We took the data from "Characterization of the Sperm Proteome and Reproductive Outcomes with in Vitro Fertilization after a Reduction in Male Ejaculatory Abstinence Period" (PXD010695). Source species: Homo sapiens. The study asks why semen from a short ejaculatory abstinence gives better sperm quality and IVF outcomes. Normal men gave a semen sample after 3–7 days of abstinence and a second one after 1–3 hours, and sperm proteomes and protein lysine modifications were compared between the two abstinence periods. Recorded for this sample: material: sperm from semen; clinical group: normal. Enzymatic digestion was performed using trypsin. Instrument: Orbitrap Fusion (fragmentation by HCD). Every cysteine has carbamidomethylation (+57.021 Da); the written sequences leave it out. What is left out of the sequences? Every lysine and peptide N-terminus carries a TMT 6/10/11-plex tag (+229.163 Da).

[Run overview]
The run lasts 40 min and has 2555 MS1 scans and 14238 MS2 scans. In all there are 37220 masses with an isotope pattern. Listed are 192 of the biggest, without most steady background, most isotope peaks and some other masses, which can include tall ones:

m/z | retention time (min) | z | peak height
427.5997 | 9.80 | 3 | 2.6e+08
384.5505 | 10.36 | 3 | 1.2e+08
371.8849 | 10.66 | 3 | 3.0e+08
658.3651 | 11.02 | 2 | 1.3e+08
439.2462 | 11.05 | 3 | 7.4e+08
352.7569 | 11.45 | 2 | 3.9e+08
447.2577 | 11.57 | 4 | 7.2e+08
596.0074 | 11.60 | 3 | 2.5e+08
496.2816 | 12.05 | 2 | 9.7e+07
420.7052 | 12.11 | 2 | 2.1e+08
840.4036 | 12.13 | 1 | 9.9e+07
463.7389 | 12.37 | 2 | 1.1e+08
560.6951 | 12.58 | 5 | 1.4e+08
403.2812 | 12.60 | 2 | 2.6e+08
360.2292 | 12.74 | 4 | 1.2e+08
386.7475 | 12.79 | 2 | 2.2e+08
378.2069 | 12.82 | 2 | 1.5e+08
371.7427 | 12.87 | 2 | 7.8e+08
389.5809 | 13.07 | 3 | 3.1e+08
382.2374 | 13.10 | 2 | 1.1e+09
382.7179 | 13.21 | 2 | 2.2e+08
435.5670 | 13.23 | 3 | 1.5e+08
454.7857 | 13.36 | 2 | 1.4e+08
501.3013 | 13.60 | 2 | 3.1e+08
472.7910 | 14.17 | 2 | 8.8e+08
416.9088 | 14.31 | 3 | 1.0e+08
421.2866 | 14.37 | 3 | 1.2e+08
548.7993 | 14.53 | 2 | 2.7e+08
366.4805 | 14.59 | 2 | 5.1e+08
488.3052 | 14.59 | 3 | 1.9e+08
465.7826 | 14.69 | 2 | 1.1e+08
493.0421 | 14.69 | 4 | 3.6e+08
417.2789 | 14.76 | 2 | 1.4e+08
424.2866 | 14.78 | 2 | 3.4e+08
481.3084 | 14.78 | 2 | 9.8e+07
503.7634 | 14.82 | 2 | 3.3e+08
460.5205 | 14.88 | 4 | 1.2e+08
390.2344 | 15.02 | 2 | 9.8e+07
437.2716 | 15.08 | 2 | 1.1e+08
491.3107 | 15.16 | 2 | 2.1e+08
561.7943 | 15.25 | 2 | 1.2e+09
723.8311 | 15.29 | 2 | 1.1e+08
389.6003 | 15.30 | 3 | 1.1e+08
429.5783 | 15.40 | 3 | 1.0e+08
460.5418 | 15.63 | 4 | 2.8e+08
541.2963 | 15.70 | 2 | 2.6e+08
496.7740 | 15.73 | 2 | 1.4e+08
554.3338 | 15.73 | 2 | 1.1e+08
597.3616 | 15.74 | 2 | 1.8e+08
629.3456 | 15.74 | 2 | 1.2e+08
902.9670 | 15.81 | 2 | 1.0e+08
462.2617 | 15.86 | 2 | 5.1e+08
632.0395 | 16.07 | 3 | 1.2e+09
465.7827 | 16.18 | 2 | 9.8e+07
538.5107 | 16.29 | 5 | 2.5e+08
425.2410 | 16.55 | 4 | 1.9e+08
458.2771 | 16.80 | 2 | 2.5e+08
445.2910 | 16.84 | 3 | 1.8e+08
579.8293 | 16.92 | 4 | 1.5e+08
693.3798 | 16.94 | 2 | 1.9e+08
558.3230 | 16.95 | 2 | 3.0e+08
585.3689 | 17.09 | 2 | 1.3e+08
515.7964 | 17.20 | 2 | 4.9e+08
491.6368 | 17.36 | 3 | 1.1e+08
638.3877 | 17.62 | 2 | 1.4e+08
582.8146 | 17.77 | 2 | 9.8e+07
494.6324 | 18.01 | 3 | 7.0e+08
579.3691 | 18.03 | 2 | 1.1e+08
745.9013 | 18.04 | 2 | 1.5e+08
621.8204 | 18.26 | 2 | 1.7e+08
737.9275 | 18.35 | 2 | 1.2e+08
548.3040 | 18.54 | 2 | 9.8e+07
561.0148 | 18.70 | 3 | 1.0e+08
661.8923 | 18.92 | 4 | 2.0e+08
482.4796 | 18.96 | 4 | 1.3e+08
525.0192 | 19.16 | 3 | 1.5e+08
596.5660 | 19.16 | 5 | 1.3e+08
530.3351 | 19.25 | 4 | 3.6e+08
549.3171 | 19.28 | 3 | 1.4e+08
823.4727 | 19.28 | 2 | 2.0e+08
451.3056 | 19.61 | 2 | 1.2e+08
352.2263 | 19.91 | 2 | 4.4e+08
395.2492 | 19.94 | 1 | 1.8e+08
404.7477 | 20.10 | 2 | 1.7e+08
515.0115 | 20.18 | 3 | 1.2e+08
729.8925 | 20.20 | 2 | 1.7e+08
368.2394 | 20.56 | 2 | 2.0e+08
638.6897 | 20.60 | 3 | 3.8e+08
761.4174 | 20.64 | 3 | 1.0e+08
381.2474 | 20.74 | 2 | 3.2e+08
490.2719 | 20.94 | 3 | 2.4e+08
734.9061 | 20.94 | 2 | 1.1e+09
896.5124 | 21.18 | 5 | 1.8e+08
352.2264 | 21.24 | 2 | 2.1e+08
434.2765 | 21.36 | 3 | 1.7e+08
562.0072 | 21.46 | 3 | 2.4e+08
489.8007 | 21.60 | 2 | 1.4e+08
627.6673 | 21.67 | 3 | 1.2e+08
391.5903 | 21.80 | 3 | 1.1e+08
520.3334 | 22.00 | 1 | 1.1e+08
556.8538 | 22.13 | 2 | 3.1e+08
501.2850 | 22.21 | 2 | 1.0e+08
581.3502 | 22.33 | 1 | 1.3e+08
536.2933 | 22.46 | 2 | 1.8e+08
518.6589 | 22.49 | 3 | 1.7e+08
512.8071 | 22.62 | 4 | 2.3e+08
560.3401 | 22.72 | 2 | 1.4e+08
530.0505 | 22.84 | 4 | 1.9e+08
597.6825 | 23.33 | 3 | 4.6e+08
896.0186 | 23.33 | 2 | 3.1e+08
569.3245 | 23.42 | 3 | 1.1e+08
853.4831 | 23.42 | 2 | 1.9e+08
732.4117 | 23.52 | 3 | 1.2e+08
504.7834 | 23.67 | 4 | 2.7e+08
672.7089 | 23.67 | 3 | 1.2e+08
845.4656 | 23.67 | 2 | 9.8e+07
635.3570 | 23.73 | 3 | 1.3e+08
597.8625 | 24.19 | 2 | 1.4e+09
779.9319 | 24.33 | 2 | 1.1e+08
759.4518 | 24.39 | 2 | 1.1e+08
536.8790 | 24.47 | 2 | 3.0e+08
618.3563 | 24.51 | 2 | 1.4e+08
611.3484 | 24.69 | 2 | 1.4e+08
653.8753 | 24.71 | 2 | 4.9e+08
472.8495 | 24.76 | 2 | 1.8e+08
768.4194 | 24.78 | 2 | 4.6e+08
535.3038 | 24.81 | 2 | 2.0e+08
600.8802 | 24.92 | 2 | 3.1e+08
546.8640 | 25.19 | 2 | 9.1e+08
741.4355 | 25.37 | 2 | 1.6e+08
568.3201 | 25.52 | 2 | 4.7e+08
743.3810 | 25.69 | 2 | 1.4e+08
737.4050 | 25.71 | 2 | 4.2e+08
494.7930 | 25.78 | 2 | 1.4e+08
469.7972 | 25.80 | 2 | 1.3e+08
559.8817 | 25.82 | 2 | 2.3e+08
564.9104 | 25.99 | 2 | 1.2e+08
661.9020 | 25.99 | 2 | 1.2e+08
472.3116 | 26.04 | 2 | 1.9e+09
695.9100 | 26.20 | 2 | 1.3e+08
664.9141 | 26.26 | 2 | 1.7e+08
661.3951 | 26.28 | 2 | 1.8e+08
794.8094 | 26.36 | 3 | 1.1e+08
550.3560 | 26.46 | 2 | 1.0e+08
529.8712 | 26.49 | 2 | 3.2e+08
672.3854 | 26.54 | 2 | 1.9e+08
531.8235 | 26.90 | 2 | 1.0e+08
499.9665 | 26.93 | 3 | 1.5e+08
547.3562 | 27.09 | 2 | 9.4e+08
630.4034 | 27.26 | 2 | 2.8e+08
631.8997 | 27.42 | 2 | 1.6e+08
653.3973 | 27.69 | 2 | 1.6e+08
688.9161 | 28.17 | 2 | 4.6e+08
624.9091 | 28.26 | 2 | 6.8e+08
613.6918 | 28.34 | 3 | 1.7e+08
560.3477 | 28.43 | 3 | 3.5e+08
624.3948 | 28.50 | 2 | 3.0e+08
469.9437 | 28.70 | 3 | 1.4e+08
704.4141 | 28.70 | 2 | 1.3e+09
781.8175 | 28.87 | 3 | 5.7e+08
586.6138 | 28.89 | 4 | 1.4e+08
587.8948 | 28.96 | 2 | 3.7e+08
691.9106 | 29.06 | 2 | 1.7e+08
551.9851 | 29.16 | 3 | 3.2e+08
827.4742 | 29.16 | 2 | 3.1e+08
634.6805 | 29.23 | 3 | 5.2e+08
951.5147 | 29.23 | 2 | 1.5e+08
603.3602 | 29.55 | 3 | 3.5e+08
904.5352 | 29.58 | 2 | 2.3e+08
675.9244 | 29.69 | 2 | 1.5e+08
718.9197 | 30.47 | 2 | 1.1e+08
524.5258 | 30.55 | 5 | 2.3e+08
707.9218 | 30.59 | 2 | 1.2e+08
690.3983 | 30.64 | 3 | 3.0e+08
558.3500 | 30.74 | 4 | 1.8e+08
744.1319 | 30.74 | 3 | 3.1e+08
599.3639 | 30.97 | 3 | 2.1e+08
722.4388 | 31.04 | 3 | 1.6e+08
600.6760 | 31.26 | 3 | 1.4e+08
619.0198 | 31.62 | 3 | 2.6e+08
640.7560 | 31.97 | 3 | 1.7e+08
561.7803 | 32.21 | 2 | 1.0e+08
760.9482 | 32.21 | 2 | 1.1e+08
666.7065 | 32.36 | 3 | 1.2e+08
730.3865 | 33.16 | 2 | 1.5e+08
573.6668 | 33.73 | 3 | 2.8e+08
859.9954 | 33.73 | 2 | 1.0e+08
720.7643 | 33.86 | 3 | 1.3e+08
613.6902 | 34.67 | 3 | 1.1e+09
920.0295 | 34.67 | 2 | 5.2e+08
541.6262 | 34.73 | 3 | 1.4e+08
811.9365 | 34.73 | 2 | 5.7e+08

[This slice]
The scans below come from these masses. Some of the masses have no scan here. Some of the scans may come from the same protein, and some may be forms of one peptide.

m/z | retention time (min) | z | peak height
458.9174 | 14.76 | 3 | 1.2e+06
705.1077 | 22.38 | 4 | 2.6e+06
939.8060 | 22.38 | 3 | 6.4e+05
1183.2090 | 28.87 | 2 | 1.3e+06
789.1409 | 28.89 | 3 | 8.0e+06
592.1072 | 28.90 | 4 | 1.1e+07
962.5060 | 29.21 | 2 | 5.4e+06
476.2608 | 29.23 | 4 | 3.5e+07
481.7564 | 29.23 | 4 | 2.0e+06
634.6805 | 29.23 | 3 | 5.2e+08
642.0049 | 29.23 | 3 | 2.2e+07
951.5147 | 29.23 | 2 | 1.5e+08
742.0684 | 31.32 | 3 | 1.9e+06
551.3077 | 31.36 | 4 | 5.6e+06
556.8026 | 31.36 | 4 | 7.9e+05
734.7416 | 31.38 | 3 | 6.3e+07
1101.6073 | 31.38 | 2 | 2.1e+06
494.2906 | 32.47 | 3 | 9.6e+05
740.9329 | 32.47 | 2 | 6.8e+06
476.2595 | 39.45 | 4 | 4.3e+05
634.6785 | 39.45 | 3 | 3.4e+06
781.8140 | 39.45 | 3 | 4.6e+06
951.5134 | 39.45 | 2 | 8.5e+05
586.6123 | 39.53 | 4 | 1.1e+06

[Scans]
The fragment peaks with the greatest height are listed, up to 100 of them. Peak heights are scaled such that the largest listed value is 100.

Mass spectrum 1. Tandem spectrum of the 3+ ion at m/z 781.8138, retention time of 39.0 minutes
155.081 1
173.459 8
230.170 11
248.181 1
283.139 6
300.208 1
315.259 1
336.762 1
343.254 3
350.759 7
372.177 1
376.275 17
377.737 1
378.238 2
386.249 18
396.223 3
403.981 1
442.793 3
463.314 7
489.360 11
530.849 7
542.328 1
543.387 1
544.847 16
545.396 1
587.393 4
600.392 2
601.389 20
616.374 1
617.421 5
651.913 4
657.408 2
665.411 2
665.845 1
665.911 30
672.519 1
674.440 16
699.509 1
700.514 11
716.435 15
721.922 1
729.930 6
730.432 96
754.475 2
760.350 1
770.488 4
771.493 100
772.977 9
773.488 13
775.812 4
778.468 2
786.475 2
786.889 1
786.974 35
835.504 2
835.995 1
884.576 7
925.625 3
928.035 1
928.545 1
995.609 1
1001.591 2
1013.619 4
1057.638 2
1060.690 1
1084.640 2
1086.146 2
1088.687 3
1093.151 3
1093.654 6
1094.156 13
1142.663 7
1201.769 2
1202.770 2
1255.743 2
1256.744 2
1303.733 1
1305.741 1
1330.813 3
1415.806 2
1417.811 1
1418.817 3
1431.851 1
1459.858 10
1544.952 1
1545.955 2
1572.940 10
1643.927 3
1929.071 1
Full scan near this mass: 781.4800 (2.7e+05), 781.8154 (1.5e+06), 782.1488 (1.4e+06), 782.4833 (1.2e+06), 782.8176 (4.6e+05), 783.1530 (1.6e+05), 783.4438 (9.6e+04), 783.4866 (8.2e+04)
First choice: LKPQYLEELPGQLK
Conf.: almost certain
Protein: Glutathione S-transferase Mu 3 (GSTM3, P21266)
Ion assignments: 155.081 [int. PG] | 230.170 [tag ion] | 283.139 [int. PGQ] | 315.259 [a1] | 343.254 [b1] | 350.759 [b2^2+] | 372.177 [int. LEE] | 376.275 [y1] | 377.737 [y5-NH3^2+] | 386.249 [y5^2+] | 396.223 [int. LPGQ] | 442.793 [y6^2+] | 463.314 [b4^2+] | 489.360 [y2] | 544.847 [b5^2+] | 600.392 [y3-NH3] | 601.389 [b6^2+] | 617.421 [y3] | 657.408 [y4-NH3] | 665.911 [b7^2+] | 672.519 [a2] | 674.440 [y4] | 700.514 [b2] | 721.922 [b8-NH3^2+] | 730.432 [b8^2+] | 760.350 [int. PQYLEE] | 771.493 [y5] | 775.812 [p-H2O^3+] | 778.468 [b9-NH3^2+] | 786.974 [b9^2+] | 835.504 [b10^2+] | 884.576 [y6] | 925.625 [b4] | 928.035 [b12^2+] | 995.609 [y7-H2O] | 1013.619 [y7] | 1060.690 [a5] | 1088.687 [b5] | 1142.663 [y8] | 1201.769 [b6] | 1202.770 [b6 M+1] | 1255.743 [y9] | 1256.744 [y9 M+1] | 1330.813 [b7] | 1418.817 [y10] | 1459.858 [b8] | 1544.952 [a9] | 1545.955 [a9 M+1] | 1572.940 [b9] | 1643.927 [y12]

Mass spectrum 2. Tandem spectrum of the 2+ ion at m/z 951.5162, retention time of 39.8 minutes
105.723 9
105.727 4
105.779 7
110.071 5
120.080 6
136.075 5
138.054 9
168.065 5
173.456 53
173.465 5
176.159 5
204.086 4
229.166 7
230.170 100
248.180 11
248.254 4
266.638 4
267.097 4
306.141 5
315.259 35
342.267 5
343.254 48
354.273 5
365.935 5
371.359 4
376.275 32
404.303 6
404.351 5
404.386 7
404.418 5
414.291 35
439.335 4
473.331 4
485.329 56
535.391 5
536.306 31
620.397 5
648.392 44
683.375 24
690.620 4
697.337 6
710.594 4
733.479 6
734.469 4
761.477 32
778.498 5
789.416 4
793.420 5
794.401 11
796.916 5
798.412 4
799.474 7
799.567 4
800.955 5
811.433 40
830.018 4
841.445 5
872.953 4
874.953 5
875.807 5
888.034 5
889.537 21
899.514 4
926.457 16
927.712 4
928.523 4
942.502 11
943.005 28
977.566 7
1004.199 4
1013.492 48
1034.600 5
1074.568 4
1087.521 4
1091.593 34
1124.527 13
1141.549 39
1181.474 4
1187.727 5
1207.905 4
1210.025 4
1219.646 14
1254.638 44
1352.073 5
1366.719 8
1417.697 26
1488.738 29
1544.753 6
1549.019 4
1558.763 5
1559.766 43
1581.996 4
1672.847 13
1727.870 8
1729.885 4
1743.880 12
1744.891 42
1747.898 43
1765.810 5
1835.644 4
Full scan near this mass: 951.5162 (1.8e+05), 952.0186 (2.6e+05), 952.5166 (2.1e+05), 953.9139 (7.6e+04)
First choice: IAAYLQSDQFCK
Conf.: almost certain
Protein: Glutathione S-transferase Mu 3 (GSTM3, P21266)
Ion assignments: 120.080 [immonium F] | 136.075 [immonium Y] | 230.170 [tag ion] | 315.259 [a1] | 343.254 [b1] | 376.275 [y1] | 414.291 [b2] | 485.329 [b3] | 536.306 [y2] | 620.397 [a4] | 648.392 [b4] | 683.375 [y3] | 733.479 [a5] | 761.477 [b5] | 793.420 [y4-H2O] | 794.401 [y4-NH3] | 811.433 [y4] | 889.537 [b6] | 926.457 [y5] | 942.502 [p-H2O^2+] | 943.005 [p-NH3^2+] | 1013.492 [y6] | 1074.568 [b8-NH3] | 1091.593 [b8] | 1124.527 [y7-NH3] | 1141.549 [y7] | 1219.646 [b9] | 1254.638 [y8] | 1366.719 [b10] | 1417.697 [y9] | 1488.738 [y10] | 1559.766 [y11]

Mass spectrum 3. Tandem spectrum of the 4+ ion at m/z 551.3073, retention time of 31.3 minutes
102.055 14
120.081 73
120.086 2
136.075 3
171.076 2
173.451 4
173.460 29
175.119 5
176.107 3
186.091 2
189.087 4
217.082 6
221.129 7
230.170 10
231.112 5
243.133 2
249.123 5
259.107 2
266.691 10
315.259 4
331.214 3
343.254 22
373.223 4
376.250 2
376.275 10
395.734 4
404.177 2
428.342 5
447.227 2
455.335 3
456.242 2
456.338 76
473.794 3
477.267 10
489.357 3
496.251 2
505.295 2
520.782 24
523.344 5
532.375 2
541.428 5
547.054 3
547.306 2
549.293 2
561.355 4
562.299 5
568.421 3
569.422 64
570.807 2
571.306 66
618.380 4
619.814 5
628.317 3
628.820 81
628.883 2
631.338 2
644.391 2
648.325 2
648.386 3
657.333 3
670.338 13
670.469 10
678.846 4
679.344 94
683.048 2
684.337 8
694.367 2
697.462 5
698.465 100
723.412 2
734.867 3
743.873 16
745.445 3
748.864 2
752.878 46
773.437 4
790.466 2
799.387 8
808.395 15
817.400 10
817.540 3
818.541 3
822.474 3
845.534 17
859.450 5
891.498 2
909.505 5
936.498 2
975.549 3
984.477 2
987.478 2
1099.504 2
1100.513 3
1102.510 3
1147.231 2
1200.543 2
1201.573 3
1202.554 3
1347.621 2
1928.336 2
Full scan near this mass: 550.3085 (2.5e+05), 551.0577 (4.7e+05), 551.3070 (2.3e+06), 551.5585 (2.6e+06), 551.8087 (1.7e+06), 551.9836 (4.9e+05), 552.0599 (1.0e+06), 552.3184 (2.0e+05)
First choice: LLLEFTDTSYEEKR
Conf.: almost certain
Protein: Glutathione S-transferase Mu 3 (GSTM3, P21266)
Ion assignments: 102.055 [immonium E] | 120.081 [immonium F] | 136.075 [immonium Y] | 171.076 [int. TS-H2O] | 175.119 [y1] | 189.087 [int. TS] | 217.082 [int. TD] | 221.129 [int. FT-CO] | 230.170 [tag ion] | 231.112 [int. FT-H2O] | 243.133 [int. LE] | 249.123 [int. FT] | 266.691 [y2^2+] | 315.259 [a1] | 331.214 [y3^2+] | 343.254 [b1] | 395.734 [y4^2+] | 428.342 [a2] | 456.338 [b2] | 477.267 [y5^2+] | 520.782 [y6^2+] | 532.375 [y2] | 541.428 [a3] | 547.054 [p-NH3^4+] | 547.306 [p-NH3^4+ M+1] | 562.299 [y7-H2O^2+] | 569.422 [b3] | 571.306 [y7^2+] | 619.814 [y8-H2O^2+] | 628.820 [y8^2+] | 644.391 [y3-NH3] | 670.338 [y9-H2O^2+] | 670.469 [a4] | 679.344 [y9^2+] | 698.465 [b4] | 743.873 [y10-H2O^2+] | 752.878 [y10^2+] | 773.437 [y4-NH3] | 790.466 [y4] | 808.395 [y11-H2O^2+] | 817.400 [y11^2+] | 817.540 [a5] | 845.534 [b5] | 936.498 [y5-NH3]

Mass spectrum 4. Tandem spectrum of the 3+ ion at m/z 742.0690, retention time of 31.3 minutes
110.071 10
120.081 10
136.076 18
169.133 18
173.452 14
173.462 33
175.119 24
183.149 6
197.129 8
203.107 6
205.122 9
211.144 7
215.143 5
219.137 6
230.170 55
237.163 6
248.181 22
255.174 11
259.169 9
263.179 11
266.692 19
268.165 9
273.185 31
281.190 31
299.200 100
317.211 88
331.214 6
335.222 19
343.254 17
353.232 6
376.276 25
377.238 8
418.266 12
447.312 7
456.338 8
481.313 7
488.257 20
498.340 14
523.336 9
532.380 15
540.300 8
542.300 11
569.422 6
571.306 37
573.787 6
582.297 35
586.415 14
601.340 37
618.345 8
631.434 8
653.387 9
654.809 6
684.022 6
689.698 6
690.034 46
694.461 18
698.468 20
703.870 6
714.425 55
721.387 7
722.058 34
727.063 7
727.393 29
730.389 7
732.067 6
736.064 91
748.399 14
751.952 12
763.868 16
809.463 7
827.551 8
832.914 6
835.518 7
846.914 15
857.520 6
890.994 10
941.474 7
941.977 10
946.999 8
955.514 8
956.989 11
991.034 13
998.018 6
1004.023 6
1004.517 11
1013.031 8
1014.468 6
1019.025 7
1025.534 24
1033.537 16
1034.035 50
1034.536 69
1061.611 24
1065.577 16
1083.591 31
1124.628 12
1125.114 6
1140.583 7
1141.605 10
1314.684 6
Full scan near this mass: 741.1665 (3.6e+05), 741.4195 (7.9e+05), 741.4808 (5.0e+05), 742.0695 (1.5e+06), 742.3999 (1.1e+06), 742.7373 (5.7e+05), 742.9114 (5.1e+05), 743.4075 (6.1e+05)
Relative to scan 3, the neutral mass is about 21.99 Da heavier. Recurring here: that scan's b2, b3, b4, y1, y2, y2^2+, y3^2+ and y7^2+. Shifted by that mass, divided by the ion's charge: that scan's y10^2+ to 763.868.
First choice: LLLEFTDTSYEEKR, carrying a sodium ion in place of a proton (+21.982 Da) at an undetermined site
Conf.: highly likely
Protein: Glutathione S-transferase Mu 3 (GSTM3, P21266)
Ion assignments: 120.081 [immonium F] | 136.076 [immonium Y] | 175.119 [y1] | 230.170 [tag ion] | 266.692 [y2^2+] | 331.214 [y3^2+] | 343.254 [b1] | 456.338 [b2] | 532.380 [y2] | 569.422 [b3] | 571.306 [y7^2+] | 698.468 [b4] | 736.064 [p-H2O^3+] | 763.868 [y10^2+] | 941.474 [y13^2+] | 941.977 [y13^2+ M+1] | 1025.534 [b13^2+] | 1065.577 [b7-H2O] | 1083.591 [b7] | 1141.605 [y7]

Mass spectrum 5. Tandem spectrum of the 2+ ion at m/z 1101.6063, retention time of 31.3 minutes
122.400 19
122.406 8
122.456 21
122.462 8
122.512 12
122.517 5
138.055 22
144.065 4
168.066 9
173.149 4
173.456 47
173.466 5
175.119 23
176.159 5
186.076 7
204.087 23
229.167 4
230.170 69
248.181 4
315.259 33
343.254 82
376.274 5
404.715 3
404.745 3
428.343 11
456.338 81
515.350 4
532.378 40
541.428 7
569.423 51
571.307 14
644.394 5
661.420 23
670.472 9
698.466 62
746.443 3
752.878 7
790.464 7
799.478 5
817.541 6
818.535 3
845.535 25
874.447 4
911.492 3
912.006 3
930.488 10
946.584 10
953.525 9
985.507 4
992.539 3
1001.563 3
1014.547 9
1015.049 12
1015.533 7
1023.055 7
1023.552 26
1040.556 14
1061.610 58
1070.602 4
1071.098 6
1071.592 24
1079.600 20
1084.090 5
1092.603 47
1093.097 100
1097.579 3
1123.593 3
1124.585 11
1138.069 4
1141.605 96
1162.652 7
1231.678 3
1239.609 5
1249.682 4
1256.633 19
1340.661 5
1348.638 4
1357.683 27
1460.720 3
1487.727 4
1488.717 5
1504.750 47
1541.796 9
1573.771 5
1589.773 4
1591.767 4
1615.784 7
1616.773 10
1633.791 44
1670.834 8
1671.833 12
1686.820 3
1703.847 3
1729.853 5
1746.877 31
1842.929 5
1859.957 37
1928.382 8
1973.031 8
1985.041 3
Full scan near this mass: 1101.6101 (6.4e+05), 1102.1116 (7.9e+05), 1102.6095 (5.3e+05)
Same neutral mass as scan 3, in a different charge state and at about the same time. The peaks in common include scan 3's b3, b4, b5, y1, y2, y4, y7^2+ and y10^2+.
First choice: LLLEFTDTSYEEKR
Conf.: almost certain
Protein: Glutathione S-transferase Mu 3 (GSTM3, P21266)
Ion assignments: 175.119 [y1] | 230.170 [tag ion] | 315.259 [a1] | 343.254 [b1] | 428.343 [a2] | 456.338 [b2] | 515.350 [y2-NH3] | 532.378 [y2] | 541.428 [a3] | 569.423 [b3] | 571.307 [y7^2+] | 644.394 [y3-NH3] | 661.420 [y3] | 670.472 [a4] | 698.466 [b4] | 752.878 [y10^2+] | 790.464 [y4] | 817.541 [a5] | 845.535 [b5] | 930.488 [y13^2+] | 946.584 [b6] | 953.525 [y5] | 1014.547 [b13^2+] | 1015.049 [b13^2+ M+1] | 1040.556 [y6] | 1061.610 [b7] | 1092.603 [p-H2O^2+] | 1093.097 [p-NH3^2+] | 1123.593 [y7-H2O] | 1124.585 [y7-NH3] | 1141.605 [y7] | 1162.652 [b8] | 1231.678 [b9-H2O] | 1239.609 [y8-NH3] | 1249.682 [b9] | 1256.633 [y8] | 1340.661 [y9-NH3] | 1357.683 [y9] | 1487.727 [y10-NH3] | 1504.750 [y10] | 1541.796 [b11] | 1615.784 [y11-H2O] | 1616.773 [y11-NH3] | 1633.791 [y11] | 1670.834 [b12] | 1671.833 [b12 M+1] | 1729.853 [y12-NH3] | 1746.877 [y12] | 1842.929 [y13-NH3] | 1859.957 [y13]

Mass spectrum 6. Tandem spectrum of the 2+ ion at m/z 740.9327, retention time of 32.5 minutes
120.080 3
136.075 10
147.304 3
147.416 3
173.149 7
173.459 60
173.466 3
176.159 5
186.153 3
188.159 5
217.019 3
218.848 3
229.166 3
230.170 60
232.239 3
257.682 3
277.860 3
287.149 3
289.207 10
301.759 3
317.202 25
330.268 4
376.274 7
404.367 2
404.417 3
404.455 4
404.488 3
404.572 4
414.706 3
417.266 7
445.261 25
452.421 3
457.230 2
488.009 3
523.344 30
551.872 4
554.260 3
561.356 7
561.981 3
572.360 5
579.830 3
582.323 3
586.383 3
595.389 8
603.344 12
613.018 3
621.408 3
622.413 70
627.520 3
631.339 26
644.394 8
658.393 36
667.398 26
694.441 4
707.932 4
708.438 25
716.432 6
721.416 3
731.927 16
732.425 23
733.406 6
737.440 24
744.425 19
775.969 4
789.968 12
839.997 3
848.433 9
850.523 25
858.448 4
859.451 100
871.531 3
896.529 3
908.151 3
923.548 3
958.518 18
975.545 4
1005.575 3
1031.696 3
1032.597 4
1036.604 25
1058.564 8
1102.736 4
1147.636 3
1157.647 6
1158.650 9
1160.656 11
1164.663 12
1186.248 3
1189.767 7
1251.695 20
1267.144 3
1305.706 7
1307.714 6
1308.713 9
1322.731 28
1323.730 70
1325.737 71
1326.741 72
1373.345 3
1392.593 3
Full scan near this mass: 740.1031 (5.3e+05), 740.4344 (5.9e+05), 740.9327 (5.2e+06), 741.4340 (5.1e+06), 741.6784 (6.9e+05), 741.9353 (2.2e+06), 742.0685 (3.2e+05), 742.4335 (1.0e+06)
First choice: SQWLDVKF
Conf.: almost certain
Protein: Glutathione S-transferase Mu 3 (GSTM3, P21266)
Ion assignments: 120.080 [immonium F] | 230.170 [tag ion] | 289.207 [a1] | 317.202 [b1] | 417.266 [a2] | 445.261 [b2] | 523.344 [y2] | 572.360 [int. DVK] | 603.344 [a3] | 622.413 [y3] | 631.339 [b3] | 658.393 [b7^2+] | 716.432 [a4] | 731.927 [p-H2O^2+] | 732.425 [p-NH3^2+] | 737.440 [y4] | 744.425 [b4] | 850.523 [y5] | 859.451 [b5] | 958.518 [b6] | 1036.604 [y6] | 1147.636 [y7-NH3] | 1164.663 [y7]

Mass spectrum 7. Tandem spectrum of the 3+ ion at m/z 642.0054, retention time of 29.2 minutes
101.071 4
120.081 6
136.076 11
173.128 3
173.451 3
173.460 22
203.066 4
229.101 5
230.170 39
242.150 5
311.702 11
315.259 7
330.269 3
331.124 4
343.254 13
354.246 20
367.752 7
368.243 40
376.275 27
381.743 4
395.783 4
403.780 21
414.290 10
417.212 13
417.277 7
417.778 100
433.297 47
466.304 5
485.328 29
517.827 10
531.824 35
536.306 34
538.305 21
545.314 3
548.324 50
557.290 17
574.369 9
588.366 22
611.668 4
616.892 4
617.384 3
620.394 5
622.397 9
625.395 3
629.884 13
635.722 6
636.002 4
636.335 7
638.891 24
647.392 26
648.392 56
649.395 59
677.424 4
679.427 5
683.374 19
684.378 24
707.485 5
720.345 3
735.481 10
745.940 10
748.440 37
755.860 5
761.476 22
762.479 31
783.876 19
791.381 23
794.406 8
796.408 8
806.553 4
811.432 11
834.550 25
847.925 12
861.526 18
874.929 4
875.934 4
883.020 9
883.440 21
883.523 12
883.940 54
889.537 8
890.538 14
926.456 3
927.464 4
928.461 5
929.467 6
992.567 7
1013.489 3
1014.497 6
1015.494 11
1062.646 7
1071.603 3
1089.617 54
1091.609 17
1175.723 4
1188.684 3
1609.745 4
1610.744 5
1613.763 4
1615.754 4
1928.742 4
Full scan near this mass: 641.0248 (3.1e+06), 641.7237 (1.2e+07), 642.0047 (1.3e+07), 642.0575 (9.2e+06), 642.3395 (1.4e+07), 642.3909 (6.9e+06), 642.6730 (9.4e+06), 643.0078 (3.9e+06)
Against scan 2, this peptide measures about 21.98 Da heavier. Recurring here: that scan's b3, b4, b5, b6, y1, y2, y3 and y4.
First choice: IAAYLQSDQFCK plus a sodium ion in place of a proton (+21.982 Da), site not determined
Conf.: highly likely
Protein: Glutathione S-transferase Mu 3 (GSTM3, P21266)
Ion assignments: 101.071 [immonium Q] | 120.081 [immonium F] | 136.076 [immonium Y] | 230.170 [tag ion] | 315.259 [a1] | 343.254 [b1] | 376.275 [y1] | 414.290 [b2] | 485.328 [b3] | 536.306 [y2] | 620.394 [a4] | 636.002 [p-H2O^3+] | 636.335 [p-NH3^3+] | 648.392 [b4] | 683.374 [y3] | 720.345 [y9^2+] | 755.860 [y10^2+] | 761.476 [b5] | 791.381 [y11^2+] | 794.406 [y4-NH3] | 811.432 [y4] | 889.537 [b6]

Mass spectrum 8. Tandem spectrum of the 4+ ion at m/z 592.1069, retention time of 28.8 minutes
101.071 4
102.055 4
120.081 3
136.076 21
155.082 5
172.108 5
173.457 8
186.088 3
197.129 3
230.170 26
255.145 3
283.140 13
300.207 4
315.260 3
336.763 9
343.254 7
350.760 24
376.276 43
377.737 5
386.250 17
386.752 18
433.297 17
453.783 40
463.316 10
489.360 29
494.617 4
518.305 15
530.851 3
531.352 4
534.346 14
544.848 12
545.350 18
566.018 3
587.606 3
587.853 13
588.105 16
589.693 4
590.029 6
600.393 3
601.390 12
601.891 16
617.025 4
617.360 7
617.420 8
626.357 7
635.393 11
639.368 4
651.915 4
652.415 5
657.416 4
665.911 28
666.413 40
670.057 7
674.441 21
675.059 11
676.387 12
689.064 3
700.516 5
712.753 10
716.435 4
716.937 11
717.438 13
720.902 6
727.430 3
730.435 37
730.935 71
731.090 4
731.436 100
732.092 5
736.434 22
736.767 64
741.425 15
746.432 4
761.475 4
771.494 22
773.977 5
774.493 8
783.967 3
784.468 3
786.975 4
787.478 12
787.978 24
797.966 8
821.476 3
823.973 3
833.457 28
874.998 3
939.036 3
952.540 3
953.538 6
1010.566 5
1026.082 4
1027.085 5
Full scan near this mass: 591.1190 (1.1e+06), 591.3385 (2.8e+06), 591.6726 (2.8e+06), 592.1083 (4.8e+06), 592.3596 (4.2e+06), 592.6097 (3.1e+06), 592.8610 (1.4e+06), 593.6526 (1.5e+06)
Relative to scan 1, the neutral mass is about 21.98 Da heavier. The peaks in common include that scan's b6^2+, b7^2+, y1, y2, y3, y4, y5 and y5^2+. Moved by the same mass, divided by the ion's charge: that scan's b8^2+ to 741.425, b9^2+ to 797.966, b12^2+ to 939.036.
First choice: LKPQYLEELPGQLK + a sodium ion in place of a proton (+21.982 Da) (site open)
Conf.: highly likely
Protein: Glutathione S-transferase Mu 3 (GSTM3, P21266)
Ion assignments: 101.071 [immonium Q] | 102.055 [immonium E] | 136.076 [immonium Y] | 230.170 [tag ion] | 283.140 [int. PGQ] | 315.260 [a1] | 343.254 [b1] | 350.760 [b2^2+] | 376.276 [y1] | 377.737 [y5-NH3^2+] | 386.250 [y5^2+] | 463.316 [b4^2+] | 489.360 [y2] | 518.305 [y7^2+] | 544.848 [b5^2+] | 587.606 [p-H2O^4+] | 587.853 [p-NH3^4+] | 588.105 [p-NH3^4+ M+1] | 600.393 [y3-NH3] | 601.390 [b6^2+] | 601.891 [b6^2+ M+1] | 617.420 [y3] | 639.368 [y9^2+] | 657.416 [y4-NH3] | 665.911 [b7^2+] | 666.413 [b7^2+ M+1] | 674.441 [y4] | 675.059 [y13^3+] | 700.516 [b2] | 720.902 [y10^2+] | 741.425 [b8^2+] | 771.494 [y5] | 797.966 [b9^2+] | 833.457 [y12^2+] | 874.998 [b11^2+] | 939.036 [b12^2+]

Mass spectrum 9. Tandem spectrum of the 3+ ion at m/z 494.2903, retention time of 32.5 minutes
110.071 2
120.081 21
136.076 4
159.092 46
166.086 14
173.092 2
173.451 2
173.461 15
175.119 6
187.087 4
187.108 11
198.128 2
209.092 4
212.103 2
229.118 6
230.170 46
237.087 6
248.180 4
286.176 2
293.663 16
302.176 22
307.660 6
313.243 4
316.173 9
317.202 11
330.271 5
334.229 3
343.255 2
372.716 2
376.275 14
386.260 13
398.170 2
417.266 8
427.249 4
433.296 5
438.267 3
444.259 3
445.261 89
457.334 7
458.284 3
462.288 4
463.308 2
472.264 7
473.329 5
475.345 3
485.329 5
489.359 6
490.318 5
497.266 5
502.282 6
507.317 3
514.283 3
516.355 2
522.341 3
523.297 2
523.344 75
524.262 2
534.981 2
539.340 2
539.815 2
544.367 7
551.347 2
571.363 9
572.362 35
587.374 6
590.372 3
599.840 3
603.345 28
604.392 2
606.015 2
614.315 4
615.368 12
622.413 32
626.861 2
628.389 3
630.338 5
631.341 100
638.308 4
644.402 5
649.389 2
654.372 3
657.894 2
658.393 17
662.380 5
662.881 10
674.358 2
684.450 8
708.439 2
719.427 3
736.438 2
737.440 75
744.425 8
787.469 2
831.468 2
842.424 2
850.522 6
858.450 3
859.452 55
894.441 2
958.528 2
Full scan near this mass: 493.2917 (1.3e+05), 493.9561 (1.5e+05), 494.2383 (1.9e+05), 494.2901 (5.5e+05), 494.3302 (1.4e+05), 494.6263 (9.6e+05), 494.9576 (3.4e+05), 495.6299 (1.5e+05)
Same neutral mass as scan 6, at another charge and at about the same time. The peaks in common include that scan's b4, b5, b6, b7^2+, y2, y3, y4 and y5.
First choice: SQWLDVKF
Conf.: almost certain
Protein: Glutathione S-transferase Mu 3 (GSTM3, P21266)
Ion assignments: 120.081 [immonium F] | 159.092 [immonium W] | 166.086 [y1] | 229.118 [int. LD] | 230.170 [tag ion] | 317.202 [b1] | 417.266 [a2] | 427.249 [b2-H2O] | 445.261 [b2] | 457.334 [int. VK] | 523.344 [y2] | 572.362 [int. DVK] | 603.345 [a3] | 614.315 [b3-NH3] | 622.413 [y3] | 631.341 [b3] | 649.389 [b7-H2O^2+] | 658.393 [b7^2+] | 719.427 [y4-H2O] | 737.440 [y4] | 744.425 [b4] | 842.424 [b5-NH3] | 850.522 [y5] | 859.452 [b5] | 958.528 [b6]

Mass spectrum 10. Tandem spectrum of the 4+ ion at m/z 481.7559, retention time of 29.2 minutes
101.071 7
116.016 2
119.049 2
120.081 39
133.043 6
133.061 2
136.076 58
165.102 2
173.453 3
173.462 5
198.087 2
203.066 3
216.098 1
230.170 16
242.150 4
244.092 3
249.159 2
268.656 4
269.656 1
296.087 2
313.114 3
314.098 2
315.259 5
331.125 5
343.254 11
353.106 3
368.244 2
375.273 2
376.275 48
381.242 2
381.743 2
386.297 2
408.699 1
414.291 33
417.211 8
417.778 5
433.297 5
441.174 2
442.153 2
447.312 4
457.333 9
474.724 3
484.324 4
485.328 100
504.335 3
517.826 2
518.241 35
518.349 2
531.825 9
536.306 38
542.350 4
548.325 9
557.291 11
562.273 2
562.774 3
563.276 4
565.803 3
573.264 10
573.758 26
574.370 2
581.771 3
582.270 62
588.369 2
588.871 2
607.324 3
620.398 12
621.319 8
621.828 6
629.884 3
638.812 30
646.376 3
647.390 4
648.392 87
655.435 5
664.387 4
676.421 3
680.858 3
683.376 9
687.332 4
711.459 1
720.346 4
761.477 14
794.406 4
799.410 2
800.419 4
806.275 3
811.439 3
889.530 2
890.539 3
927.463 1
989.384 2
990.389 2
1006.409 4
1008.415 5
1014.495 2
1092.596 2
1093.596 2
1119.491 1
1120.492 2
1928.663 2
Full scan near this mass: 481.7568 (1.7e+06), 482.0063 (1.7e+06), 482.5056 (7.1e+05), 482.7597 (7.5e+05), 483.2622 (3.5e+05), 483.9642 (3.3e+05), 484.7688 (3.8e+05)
The same neutral mass as scan 7, at another charge and at about the same time. The peaks in common include that scan's b4, b5, b6, y1, y2, y3, y4 and y9^2+.
First choice: IAAYLQSDQFCK plus a sodium ion in place of a proton (+21.982 Da), site not determined
Conf.: highly likely
Protein: Glutathione S-transferase Mu 3 (GSTM3, P21266)
Ion assignments: 101.071 [immonium Q] | 120.081 [immonium F] | 133.043 [immonium C(cam)] | 136.076 [immonium Y] | 198.087 [int. QS-H2O] | 216.098 [int. QS] | 230.170 [tag ion] | 242.150 [int. LQ] | 268.656 [y2^2+] | 315.259 [a1] | 343.254 [b1] | 353.106 [int. QSD(+21.98)] | 376.275 [y1] | 386.297 [a2] | 414.291 [b2] | 457.333 [a3] | 474.724 [y5^2+] | 485.328 [b3] | 518.241 [y6^2+] | 536.306 [y2] | 573.264 [y7-H2O^2+] | 573.758 [y7-NH3^2+] | 582.270 [y7^2+] | 620.398 [a4] | 638.812 [y8^2+] | 648.392 [b4] | 683.376 [y3] | 720.346 [y9^2+] | 761.477 [b5] | 794.406 [y4-NH3] | 811.439 [y4] | 889.530 [b6]

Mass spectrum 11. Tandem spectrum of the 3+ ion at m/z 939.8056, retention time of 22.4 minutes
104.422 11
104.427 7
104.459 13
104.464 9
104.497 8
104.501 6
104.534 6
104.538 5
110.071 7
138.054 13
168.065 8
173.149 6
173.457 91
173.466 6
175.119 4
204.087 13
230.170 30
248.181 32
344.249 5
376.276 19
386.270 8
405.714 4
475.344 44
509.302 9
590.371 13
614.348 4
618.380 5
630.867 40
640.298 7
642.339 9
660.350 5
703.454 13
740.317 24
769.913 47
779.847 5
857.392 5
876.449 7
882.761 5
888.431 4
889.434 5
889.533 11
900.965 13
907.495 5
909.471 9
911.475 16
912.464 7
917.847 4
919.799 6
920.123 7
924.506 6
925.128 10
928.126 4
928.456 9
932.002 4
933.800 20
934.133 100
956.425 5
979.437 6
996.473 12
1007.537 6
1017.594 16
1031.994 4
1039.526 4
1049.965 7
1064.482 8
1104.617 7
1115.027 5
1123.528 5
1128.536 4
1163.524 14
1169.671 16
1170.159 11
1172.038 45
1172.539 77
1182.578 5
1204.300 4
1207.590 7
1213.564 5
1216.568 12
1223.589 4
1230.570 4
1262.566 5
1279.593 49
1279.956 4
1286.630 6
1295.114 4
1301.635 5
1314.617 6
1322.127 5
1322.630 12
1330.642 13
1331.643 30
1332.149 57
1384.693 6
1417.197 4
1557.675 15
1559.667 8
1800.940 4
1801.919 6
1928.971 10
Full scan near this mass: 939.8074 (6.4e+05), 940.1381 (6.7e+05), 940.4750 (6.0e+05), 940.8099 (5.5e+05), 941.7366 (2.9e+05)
First choice: RYTCGEAPDYDRSQWLDVK
Conf.: almost certain
Protein: Glutathione S-transferase Mu 3 (GSTM3, P21266)
Ion assignments: 230.170 [tag ion] | 376.276 [y1] | 386.270 [b1] | 405.714 [b4^2+] | 475.344 [y2] | 509.302 [y6^2+] | 590.371 [y3] | 630.867 [y8^2+] | 640.298 [b9^2+] | 703.454 [y4] | 769.913 [y10^2+] | 857.392 [b12^2+] | 889.533 [y5] | 911.475 [y13^2+] | 933.800 [p-H2O^3+] | 934.133 [p-NH3^3+] | 956.425 [b14-NH3^2+] | 979.437 [b6-NH3] | 996.473 [b6] | 1017.594 [y6] | 1104.617 [y7] | 1163.524 [b17-NH3^2+] | 1172.038 [b17^2+] | 1172.539 [b17^2+ M+1] | 1216.568 [y18^2+] | 1262.566 [b9-NH3] | 1279.593 [b9] | 1557.675 [b11]

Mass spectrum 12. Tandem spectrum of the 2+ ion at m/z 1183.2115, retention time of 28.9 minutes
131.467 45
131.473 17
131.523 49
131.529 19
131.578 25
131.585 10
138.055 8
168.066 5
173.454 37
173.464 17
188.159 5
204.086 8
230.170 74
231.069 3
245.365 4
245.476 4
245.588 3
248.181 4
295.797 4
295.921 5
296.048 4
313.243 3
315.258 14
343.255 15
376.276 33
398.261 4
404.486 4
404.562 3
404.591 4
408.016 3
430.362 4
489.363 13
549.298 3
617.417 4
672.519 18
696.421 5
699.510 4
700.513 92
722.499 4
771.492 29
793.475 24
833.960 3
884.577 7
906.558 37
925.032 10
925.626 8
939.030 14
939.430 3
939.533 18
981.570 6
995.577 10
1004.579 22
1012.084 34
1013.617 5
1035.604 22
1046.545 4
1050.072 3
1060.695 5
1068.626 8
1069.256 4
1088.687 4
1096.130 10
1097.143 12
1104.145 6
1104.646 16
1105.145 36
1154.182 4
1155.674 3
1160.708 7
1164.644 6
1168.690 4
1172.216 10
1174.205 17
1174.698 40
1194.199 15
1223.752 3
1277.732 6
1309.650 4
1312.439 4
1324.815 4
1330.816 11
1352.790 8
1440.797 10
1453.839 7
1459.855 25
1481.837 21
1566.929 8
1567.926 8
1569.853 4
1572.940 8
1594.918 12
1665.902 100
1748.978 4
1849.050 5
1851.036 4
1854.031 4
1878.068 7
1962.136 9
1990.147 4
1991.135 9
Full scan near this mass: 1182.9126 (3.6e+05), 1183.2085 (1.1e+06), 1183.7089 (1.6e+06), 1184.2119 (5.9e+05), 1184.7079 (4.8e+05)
The same neutral mass as scan 8, in a different charge state and at about the same time. Recurring here: that scan's b1, b2, b12^2+, y1, y2, y3 and y5.
First choice: LKPQYLEELPGQLK with a sodium ion in place of a proton (+21.982 Da); the site is not settled
Conf.: highly likely
Protein: Glutathione S-transferase Mu 3 (GSTM3, P21266)
Ion assignments: 230.170 [tag ion] | 315.258 [a1] | 343.255 [b1] | 376.276 [y1] | 489.363 [y2] | 617.417 [y3] | 672.519 [a2] | 700.513 [b2] | 771.492 [y5] | 884.577 [y6] | 925.626 [b4] | 939.030 [b12^2+] | 939.533 [b12^2+ M+1] | 995.577 [b13^2+] | 1012.084 [y13^2+] | 1035.604 [y7] | 1060.695 [a5] | 1088.687 [b5] | 1164.644 [y8] | 1174.205 [p-H2O^2+] | 1174.698 [p-NH3^2+] | 1277.732 [y9] | 1330.816 [b7] | 1440.797 [y10] | 1453.839 [a8] | 1481.837 [b8] | 1566.929 [a9] | 1567.926 [a9 M+1] | 1594.918 [b9] | 1665.902 [y12] | 1962.136 [a13] | 1990.147 [b13] | 1991.135 [b13 M+1]

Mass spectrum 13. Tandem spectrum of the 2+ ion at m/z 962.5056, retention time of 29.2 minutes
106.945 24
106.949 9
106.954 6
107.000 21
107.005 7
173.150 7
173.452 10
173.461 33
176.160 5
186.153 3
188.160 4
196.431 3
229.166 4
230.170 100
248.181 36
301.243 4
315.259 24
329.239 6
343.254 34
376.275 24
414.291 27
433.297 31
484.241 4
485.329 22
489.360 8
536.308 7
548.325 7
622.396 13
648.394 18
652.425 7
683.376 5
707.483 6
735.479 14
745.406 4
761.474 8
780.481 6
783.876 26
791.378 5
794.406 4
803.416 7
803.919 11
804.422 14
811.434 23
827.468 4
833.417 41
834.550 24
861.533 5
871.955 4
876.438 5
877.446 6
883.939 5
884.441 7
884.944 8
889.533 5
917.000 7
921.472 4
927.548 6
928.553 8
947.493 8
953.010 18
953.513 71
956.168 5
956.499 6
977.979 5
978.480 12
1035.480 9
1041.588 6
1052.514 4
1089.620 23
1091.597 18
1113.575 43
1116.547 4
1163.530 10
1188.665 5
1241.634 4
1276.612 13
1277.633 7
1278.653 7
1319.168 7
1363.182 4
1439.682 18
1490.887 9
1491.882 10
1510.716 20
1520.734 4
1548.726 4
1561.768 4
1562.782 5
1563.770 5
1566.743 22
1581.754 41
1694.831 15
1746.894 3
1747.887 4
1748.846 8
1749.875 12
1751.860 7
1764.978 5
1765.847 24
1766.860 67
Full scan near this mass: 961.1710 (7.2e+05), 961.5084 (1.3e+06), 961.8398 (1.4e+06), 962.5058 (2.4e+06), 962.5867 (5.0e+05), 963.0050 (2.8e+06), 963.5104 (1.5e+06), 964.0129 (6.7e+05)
The same neutral mass as scan 10, in a different charge state and at about the same time. Shared peaks include that scan's b3, b4, b5, b6, y1, y2, y3 and y4.
First choice: IAAYLQSDQFCK + a sodium ion in place of a proton (+21.982 Da) (site open)
Conf.: highly likely
Protein: Glutathione S-transferase Mu 3 (GSTM3, P21266)
Ion assignments: 230.170 [tag ion] | 315.259 [a1] | 343.254 [b1] | 376.275 [y1] | 414.291 [b2] | 485.329 [b3] | 536.308 [y2] | 648.394 [b4] | 683.376 [y3] | 761.474 [b5] | 791.378 [y11^2+] | 794.406 [y4-NH3] | 811.434 [y4] | 861.533 [a6] | 889.533 [b6] | 1035.480 [y6] | 1113.575 [b8] | 1163.530 [y7] | 1241.634 [b9] | 1276.612 [y8] | 1439.682 [y9] | 1510.716 [y10] | 1520.734 [a11] | 1548.726 [b11] | 1581.754 [y11]

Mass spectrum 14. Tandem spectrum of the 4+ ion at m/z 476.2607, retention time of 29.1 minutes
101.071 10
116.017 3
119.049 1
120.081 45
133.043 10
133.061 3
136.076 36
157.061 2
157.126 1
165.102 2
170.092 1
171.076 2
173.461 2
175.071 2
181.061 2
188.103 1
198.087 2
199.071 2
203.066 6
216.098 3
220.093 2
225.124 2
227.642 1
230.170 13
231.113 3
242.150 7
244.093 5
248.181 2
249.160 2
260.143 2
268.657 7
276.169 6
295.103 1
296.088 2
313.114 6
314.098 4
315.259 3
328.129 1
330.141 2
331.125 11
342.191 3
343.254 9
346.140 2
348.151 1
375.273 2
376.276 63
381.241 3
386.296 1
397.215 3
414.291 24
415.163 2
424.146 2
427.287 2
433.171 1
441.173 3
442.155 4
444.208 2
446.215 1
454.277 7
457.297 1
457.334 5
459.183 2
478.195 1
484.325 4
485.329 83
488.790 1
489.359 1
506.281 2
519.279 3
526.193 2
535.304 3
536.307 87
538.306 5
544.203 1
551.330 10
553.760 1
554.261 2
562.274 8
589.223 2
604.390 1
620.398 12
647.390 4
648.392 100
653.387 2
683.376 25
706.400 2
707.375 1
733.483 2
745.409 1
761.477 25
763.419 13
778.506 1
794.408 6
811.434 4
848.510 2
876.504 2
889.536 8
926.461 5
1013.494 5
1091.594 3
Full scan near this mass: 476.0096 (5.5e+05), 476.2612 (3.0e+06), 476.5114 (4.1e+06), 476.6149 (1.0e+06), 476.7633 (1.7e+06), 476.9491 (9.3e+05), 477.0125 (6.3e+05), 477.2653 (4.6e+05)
The same neutral mass as scan 2, at another charge, but 11 min earlier. Recurring here: scan 2's b6, b8, y1, y2, y3, y4, y5 and y6.
First choice: IAAYLQSDQFCK
Conf.: almost certain
Protein: Glutathione S-transferase Mu 3 (GSTM3, P21266)
Ion assignments: 101.071 [immonium Q] | 120.081 [immonium F] | 133.043 [immonium C(cam)] | 136.076 [immonium Y] | 175.071 [int. SD-CO] | 188.103 [int. QS-CO] | 198.087 [int. QS-H2O] | 203.066 [int. SD] | 216.098 [int. QS] | 230.170 [tag ion] | 242.150 [int. LQ] | 244.093 [int. DQ] | 260.143 [y2-NH3^2+] | 268.657 [y2^2+] | 313.114 [int. QSD-H2O] | 315.259 [a1] | 331.125 [int. QSD] | 342.191 [y3^2+] | 343.254 [b1] | 376.276 [y1] | 386.296 [a2] | 414.291 [b2] | 444.208 [int. LQSD] | 457.334 [a3] | 459.183 [int. QSDQ] | 478.195 [int. SDQF] | 485.329 [b3] | 519.279 [y2-NH3] | 536.307 [y2] | 562.274 [y7-H2O^2+] | 620.398 [a4] | 648.392 [b4] | 683.376 [y3] | 733.483 [a5] | 761.477 [b5] | 794.408 [y4-NH3] | 811.434 [y4] | 889.536 [b6] | 926.461 [y5] | 1013.494 [y6] | 1091.594 [b8]

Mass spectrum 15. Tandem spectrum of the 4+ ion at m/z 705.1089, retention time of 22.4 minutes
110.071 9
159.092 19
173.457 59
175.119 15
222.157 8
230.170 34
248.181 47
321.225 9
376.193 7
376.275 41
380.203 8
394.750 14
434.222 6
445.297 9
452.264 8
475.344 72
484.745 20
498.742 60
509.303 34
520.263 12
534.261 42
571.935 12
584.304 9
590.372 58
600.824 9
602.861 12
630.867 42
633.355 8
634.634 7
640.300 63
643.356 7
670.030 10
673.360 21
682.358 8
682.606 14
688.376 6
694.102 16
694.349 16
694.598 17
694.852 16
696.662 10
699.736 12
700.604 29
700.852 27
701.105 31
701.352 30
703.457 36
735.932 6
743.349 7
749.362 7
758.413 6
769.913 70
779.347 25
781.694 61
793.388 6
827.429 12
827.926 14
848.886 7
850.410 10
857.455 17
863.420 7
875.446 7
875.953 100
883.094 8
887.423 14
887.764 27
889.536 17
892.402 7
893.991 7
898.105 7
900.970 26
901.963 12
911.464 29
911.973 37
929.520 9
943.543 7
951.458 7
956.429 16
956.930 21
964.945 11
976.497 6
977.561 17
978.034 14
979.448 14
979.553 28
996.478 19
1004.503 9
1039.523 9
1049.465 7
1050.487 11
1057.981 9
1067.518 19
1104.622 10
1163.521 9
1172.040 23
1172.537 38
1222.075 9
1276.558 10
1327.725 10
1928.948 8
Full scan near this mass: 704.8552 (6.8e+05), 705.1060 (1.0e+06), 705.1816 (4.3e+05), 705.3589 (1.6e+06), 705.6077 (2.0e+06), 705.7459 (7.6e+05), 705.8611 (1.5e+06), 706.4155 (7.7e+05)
The same neutral mass as scan 11, in a different charge state and at about the same time. Shared peaks include scan 11's y3, y4, y5, y6^2+, y7, y8^2+, y10^2+ and y13^2+.
First choice: RYTCGEAPDYDRSQWLDVK
Conf.: almost certain
Protein: Glutathione S-transferase Mu 3 (GSTM3, P21266)
Ion assignments: 159.092 [immonium W] | 230.170 [tag ion] | 376.275 [y1] | 434.222 [b5^2+] | 475.344 [y2] | 498.742 [b6^2+] | 509.303 [y6^2+] | 534.261 [b7^2+] | 571.935 [b12^3+] | 584.304 [y12^3+] | 590.372 [y3] | 630.867 [y8^2+] | 633.355 [b3-NH3] | 640.300 [b9^2+] | 688.376 [y9^2+] | 700.604 [p-H2O^4+] | 700.852 [p-NH3^4+] | 701.105 [p-NH3^4+ M+1] | 701.352 [p-NH3^4+ M+2] | 703.457 [y4] | 743.349 [b16^3+] | 769.913 [y10^2+] | 779.347 [b11^2+] | 781.694 [b17^3+] | 793.388 [b4-NH3] | 827.429 [y11^2+] | 827.926 [y11^2+ M+1] | 848.886 [b12-NH3^2+] | 850.410 [b5-NH3] | 875.953 [y12^2+] | 889.536 [y5] | 892.402 [b13-NH3^2+] | 911.464 [y13^2+] | 911.973 [y13^2+ M+1] | 956.429 [b14-NH3^2+] | 956.930 [b14-NH3^2+ M+1] | 964.945 [b14^2+] | 979.448 [b6-NH3] | 996.478 [b6] | 1004.503 [y15^2+] | 1039.523 [a7] | 1049.465 [b15-NH3^2+] | 1050.487 [b7-NH3] | 1057.981 [b15^2+] | 1067.518 [b7] | 1104.622 [y7] | 1163.521 [b17-NH3^2+] | 1172.040 [b17^2+] | 1172.537 [b17^2+ M+1]

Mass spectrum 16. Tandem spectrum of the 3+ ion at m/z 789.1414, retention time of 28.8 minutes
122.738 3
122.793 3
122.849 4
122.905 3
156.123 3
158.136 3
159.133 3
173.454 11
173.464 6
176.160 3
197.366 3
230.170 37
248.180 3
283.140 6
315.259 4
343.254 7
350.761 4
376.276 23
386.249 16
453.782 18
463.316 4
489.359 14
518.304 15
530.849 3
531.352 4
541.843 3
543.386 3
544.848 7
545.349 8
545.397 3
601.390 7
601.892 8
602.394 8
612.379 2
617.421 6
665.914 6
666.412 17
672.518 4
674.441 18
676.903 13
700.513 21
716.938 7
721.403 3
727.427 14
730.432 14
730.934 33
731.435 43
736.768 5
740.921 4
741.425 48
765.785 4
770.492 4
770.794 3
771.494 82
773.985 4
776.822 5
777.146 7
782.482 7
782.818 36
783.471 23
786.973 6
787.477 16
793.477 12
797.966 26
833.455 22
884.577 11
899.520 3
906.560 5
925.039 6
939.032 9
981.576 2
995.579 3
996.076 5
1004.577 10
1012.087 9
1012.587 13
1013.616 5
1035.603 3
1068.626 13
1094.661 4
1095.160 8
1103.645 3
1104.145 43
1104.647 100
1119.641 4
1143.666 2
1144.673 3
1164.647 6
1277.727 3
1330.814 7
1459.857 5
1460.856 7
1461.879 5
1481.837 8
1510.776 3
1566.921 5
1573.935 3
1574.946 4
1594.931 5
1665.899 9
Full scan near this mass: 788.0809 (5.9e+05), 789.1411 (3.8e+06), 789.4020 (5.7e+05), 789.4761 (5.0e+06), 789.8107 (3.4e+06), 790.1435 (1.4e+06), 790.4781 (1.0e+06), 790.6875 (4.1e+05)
The same neutral mass as scan 8, in a different charge state and at about the same time. Shared peaks include that scan's y1, y2, y3, y4, y5, y5^2+, y7^2+ and y12^2+.
First choice: LKPQYLEELPGQLK, carrying a sodium ion in place of a proton (+21.982 Da) at an undetermined site
Conf.: highly likely
Protein: Glutathione S-transferase Mu 3 (GSTM3, P21266)
Ion assignments: 230.170 [tag ion] | 283.140 [int. PGQ] | 315.259 [a1] | 343.254 [b1] | 350.761 [b2^2+] | 376.276 [y1] | 386.249 [y5^2+] | 463.316 [b4^2+] | 489.359 [y2] | 518.304 [y7^2+] | 544.848 [b5^2+] | 545.349 [b5^2+ M+1] | 601.390 [b6^2+] | 601.892 [b6^2+ M+1] | 602.394 [b6^2+ M+2] | 617.421 [y3] | 665.914 [b7^2+] | 672.518 [a2] | 674.441 [y4] | 700.513 [b2] | 741.425 [b8^2+] | 771.494 [y5] | 783.471 [p-NH3^3+] | 797.966 [b9^2+] | 833.455 [y12^2+] | 884.577 [y6] | 939.032 [b12^2+] | 995.579 [b13^2+] | 996.076 [b13^2+ M+1] | 1012.087 [y13^2+] | 1012.587 [y13^2+ M+1] | 1035.603 [y7] | 1164.647 [y8] | 1277.727 [y9] | 1330.814 [b7] | 1481.837 [b8] | 1566.921 [a9] | 1594.931 [b9] | 1665.899 [y12]

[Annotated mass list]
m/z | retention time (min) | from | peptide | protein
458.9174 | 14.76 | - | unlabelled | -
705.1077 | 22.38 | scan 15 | RYTCGEAPDYDRSQWLDVK | GSTM3
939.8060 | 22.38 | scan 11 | RYTCGEAPDYDRSQWLDVK | GSTM3
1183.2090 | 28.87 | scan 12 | LKPQYLEELPGQLK plus a sodium ion in place of a proton (+21.982 Da), site not determined | GSTM3
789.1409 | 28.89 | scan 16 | LKPQYLEELPGQLK + a sodium ion in place of a proton (+21.982 Da) (site open) | GSTM3
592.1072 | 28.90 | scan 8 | LKPQYLEELPGQLK and a sodium ion in place of a proton (+21.982 Da), position not fixed by the fragments | GSTM3
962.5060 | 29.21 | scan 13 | IAAYLQSDQFCK and a sodium ion in place of a proton (+21.982 Da), position not fixed by the fragments | GSTM3
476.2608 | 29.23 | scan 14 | IAAYLQSDQFCK | GSTM3
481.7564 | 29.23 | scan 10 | IAAYLQSDQFCK plus a sodium ion in place of a proton (+21.982 Da), site not determined | GSTM3
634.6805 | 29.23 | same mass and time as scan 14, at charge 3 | IAAYLQSDQFCK | GSTM3
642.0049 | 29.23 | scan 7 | IAAYLQSDQFCK with a sodium ion in place of a proton (+21.982 Da) (unlocalised) | GSTM3
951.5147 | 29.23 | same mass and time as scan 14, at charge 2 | IAAYLQSDQFCK | GSTM3
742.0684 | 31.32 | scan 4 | LLLEFTDTSYEEKR with a sodium ion in place of a proton (+21.982 Da); the site is not settled | GSTM3
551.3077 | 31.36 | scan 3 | LLLEFTDTSYEEKR | GSTM3
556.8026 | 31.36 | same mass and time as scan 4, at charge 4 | LLLEFTDTSYEEKR with a sodium ion in place of a proton (+21.982 Da); the site is not settled | GSTM3
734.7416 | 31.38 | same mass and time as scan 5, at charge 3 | LLLEFTDTSYEEKR | GSTM3
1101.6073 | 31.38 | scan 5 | LLLEFTDTSYEEKR | GSTM3
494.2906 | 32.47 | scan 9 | SQWLDVKF | GSTM3
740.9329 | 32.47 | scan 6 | SQWLDVKF | GSTM3
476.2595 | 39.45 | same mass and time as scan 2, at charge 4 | IAAYLQSDQFCK | GSTM3
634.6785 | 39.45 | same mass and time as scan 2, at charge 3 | IAAYLQSDQFCK | GSTM3
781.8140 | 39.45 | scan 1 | LKPQYLEELPGQLK | GSTM3
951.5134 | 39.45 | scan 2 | IAAYLQSDQFCK | GSTM3
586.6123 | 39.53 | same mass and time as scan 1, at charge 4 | LKPQYLEELPGQLK | GSTM3

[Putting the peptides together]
- Scans 1, 2, 3, 4, 5, 6, 7, 8, 9, 10, 11, 12, 13, 14, 15 and 16: 5 peptides of Glutathione S-transferase Mu 3 (GSTM3, P21266). These scans cover residues 23-55, 127-140 and 198-209 of its 225 residues.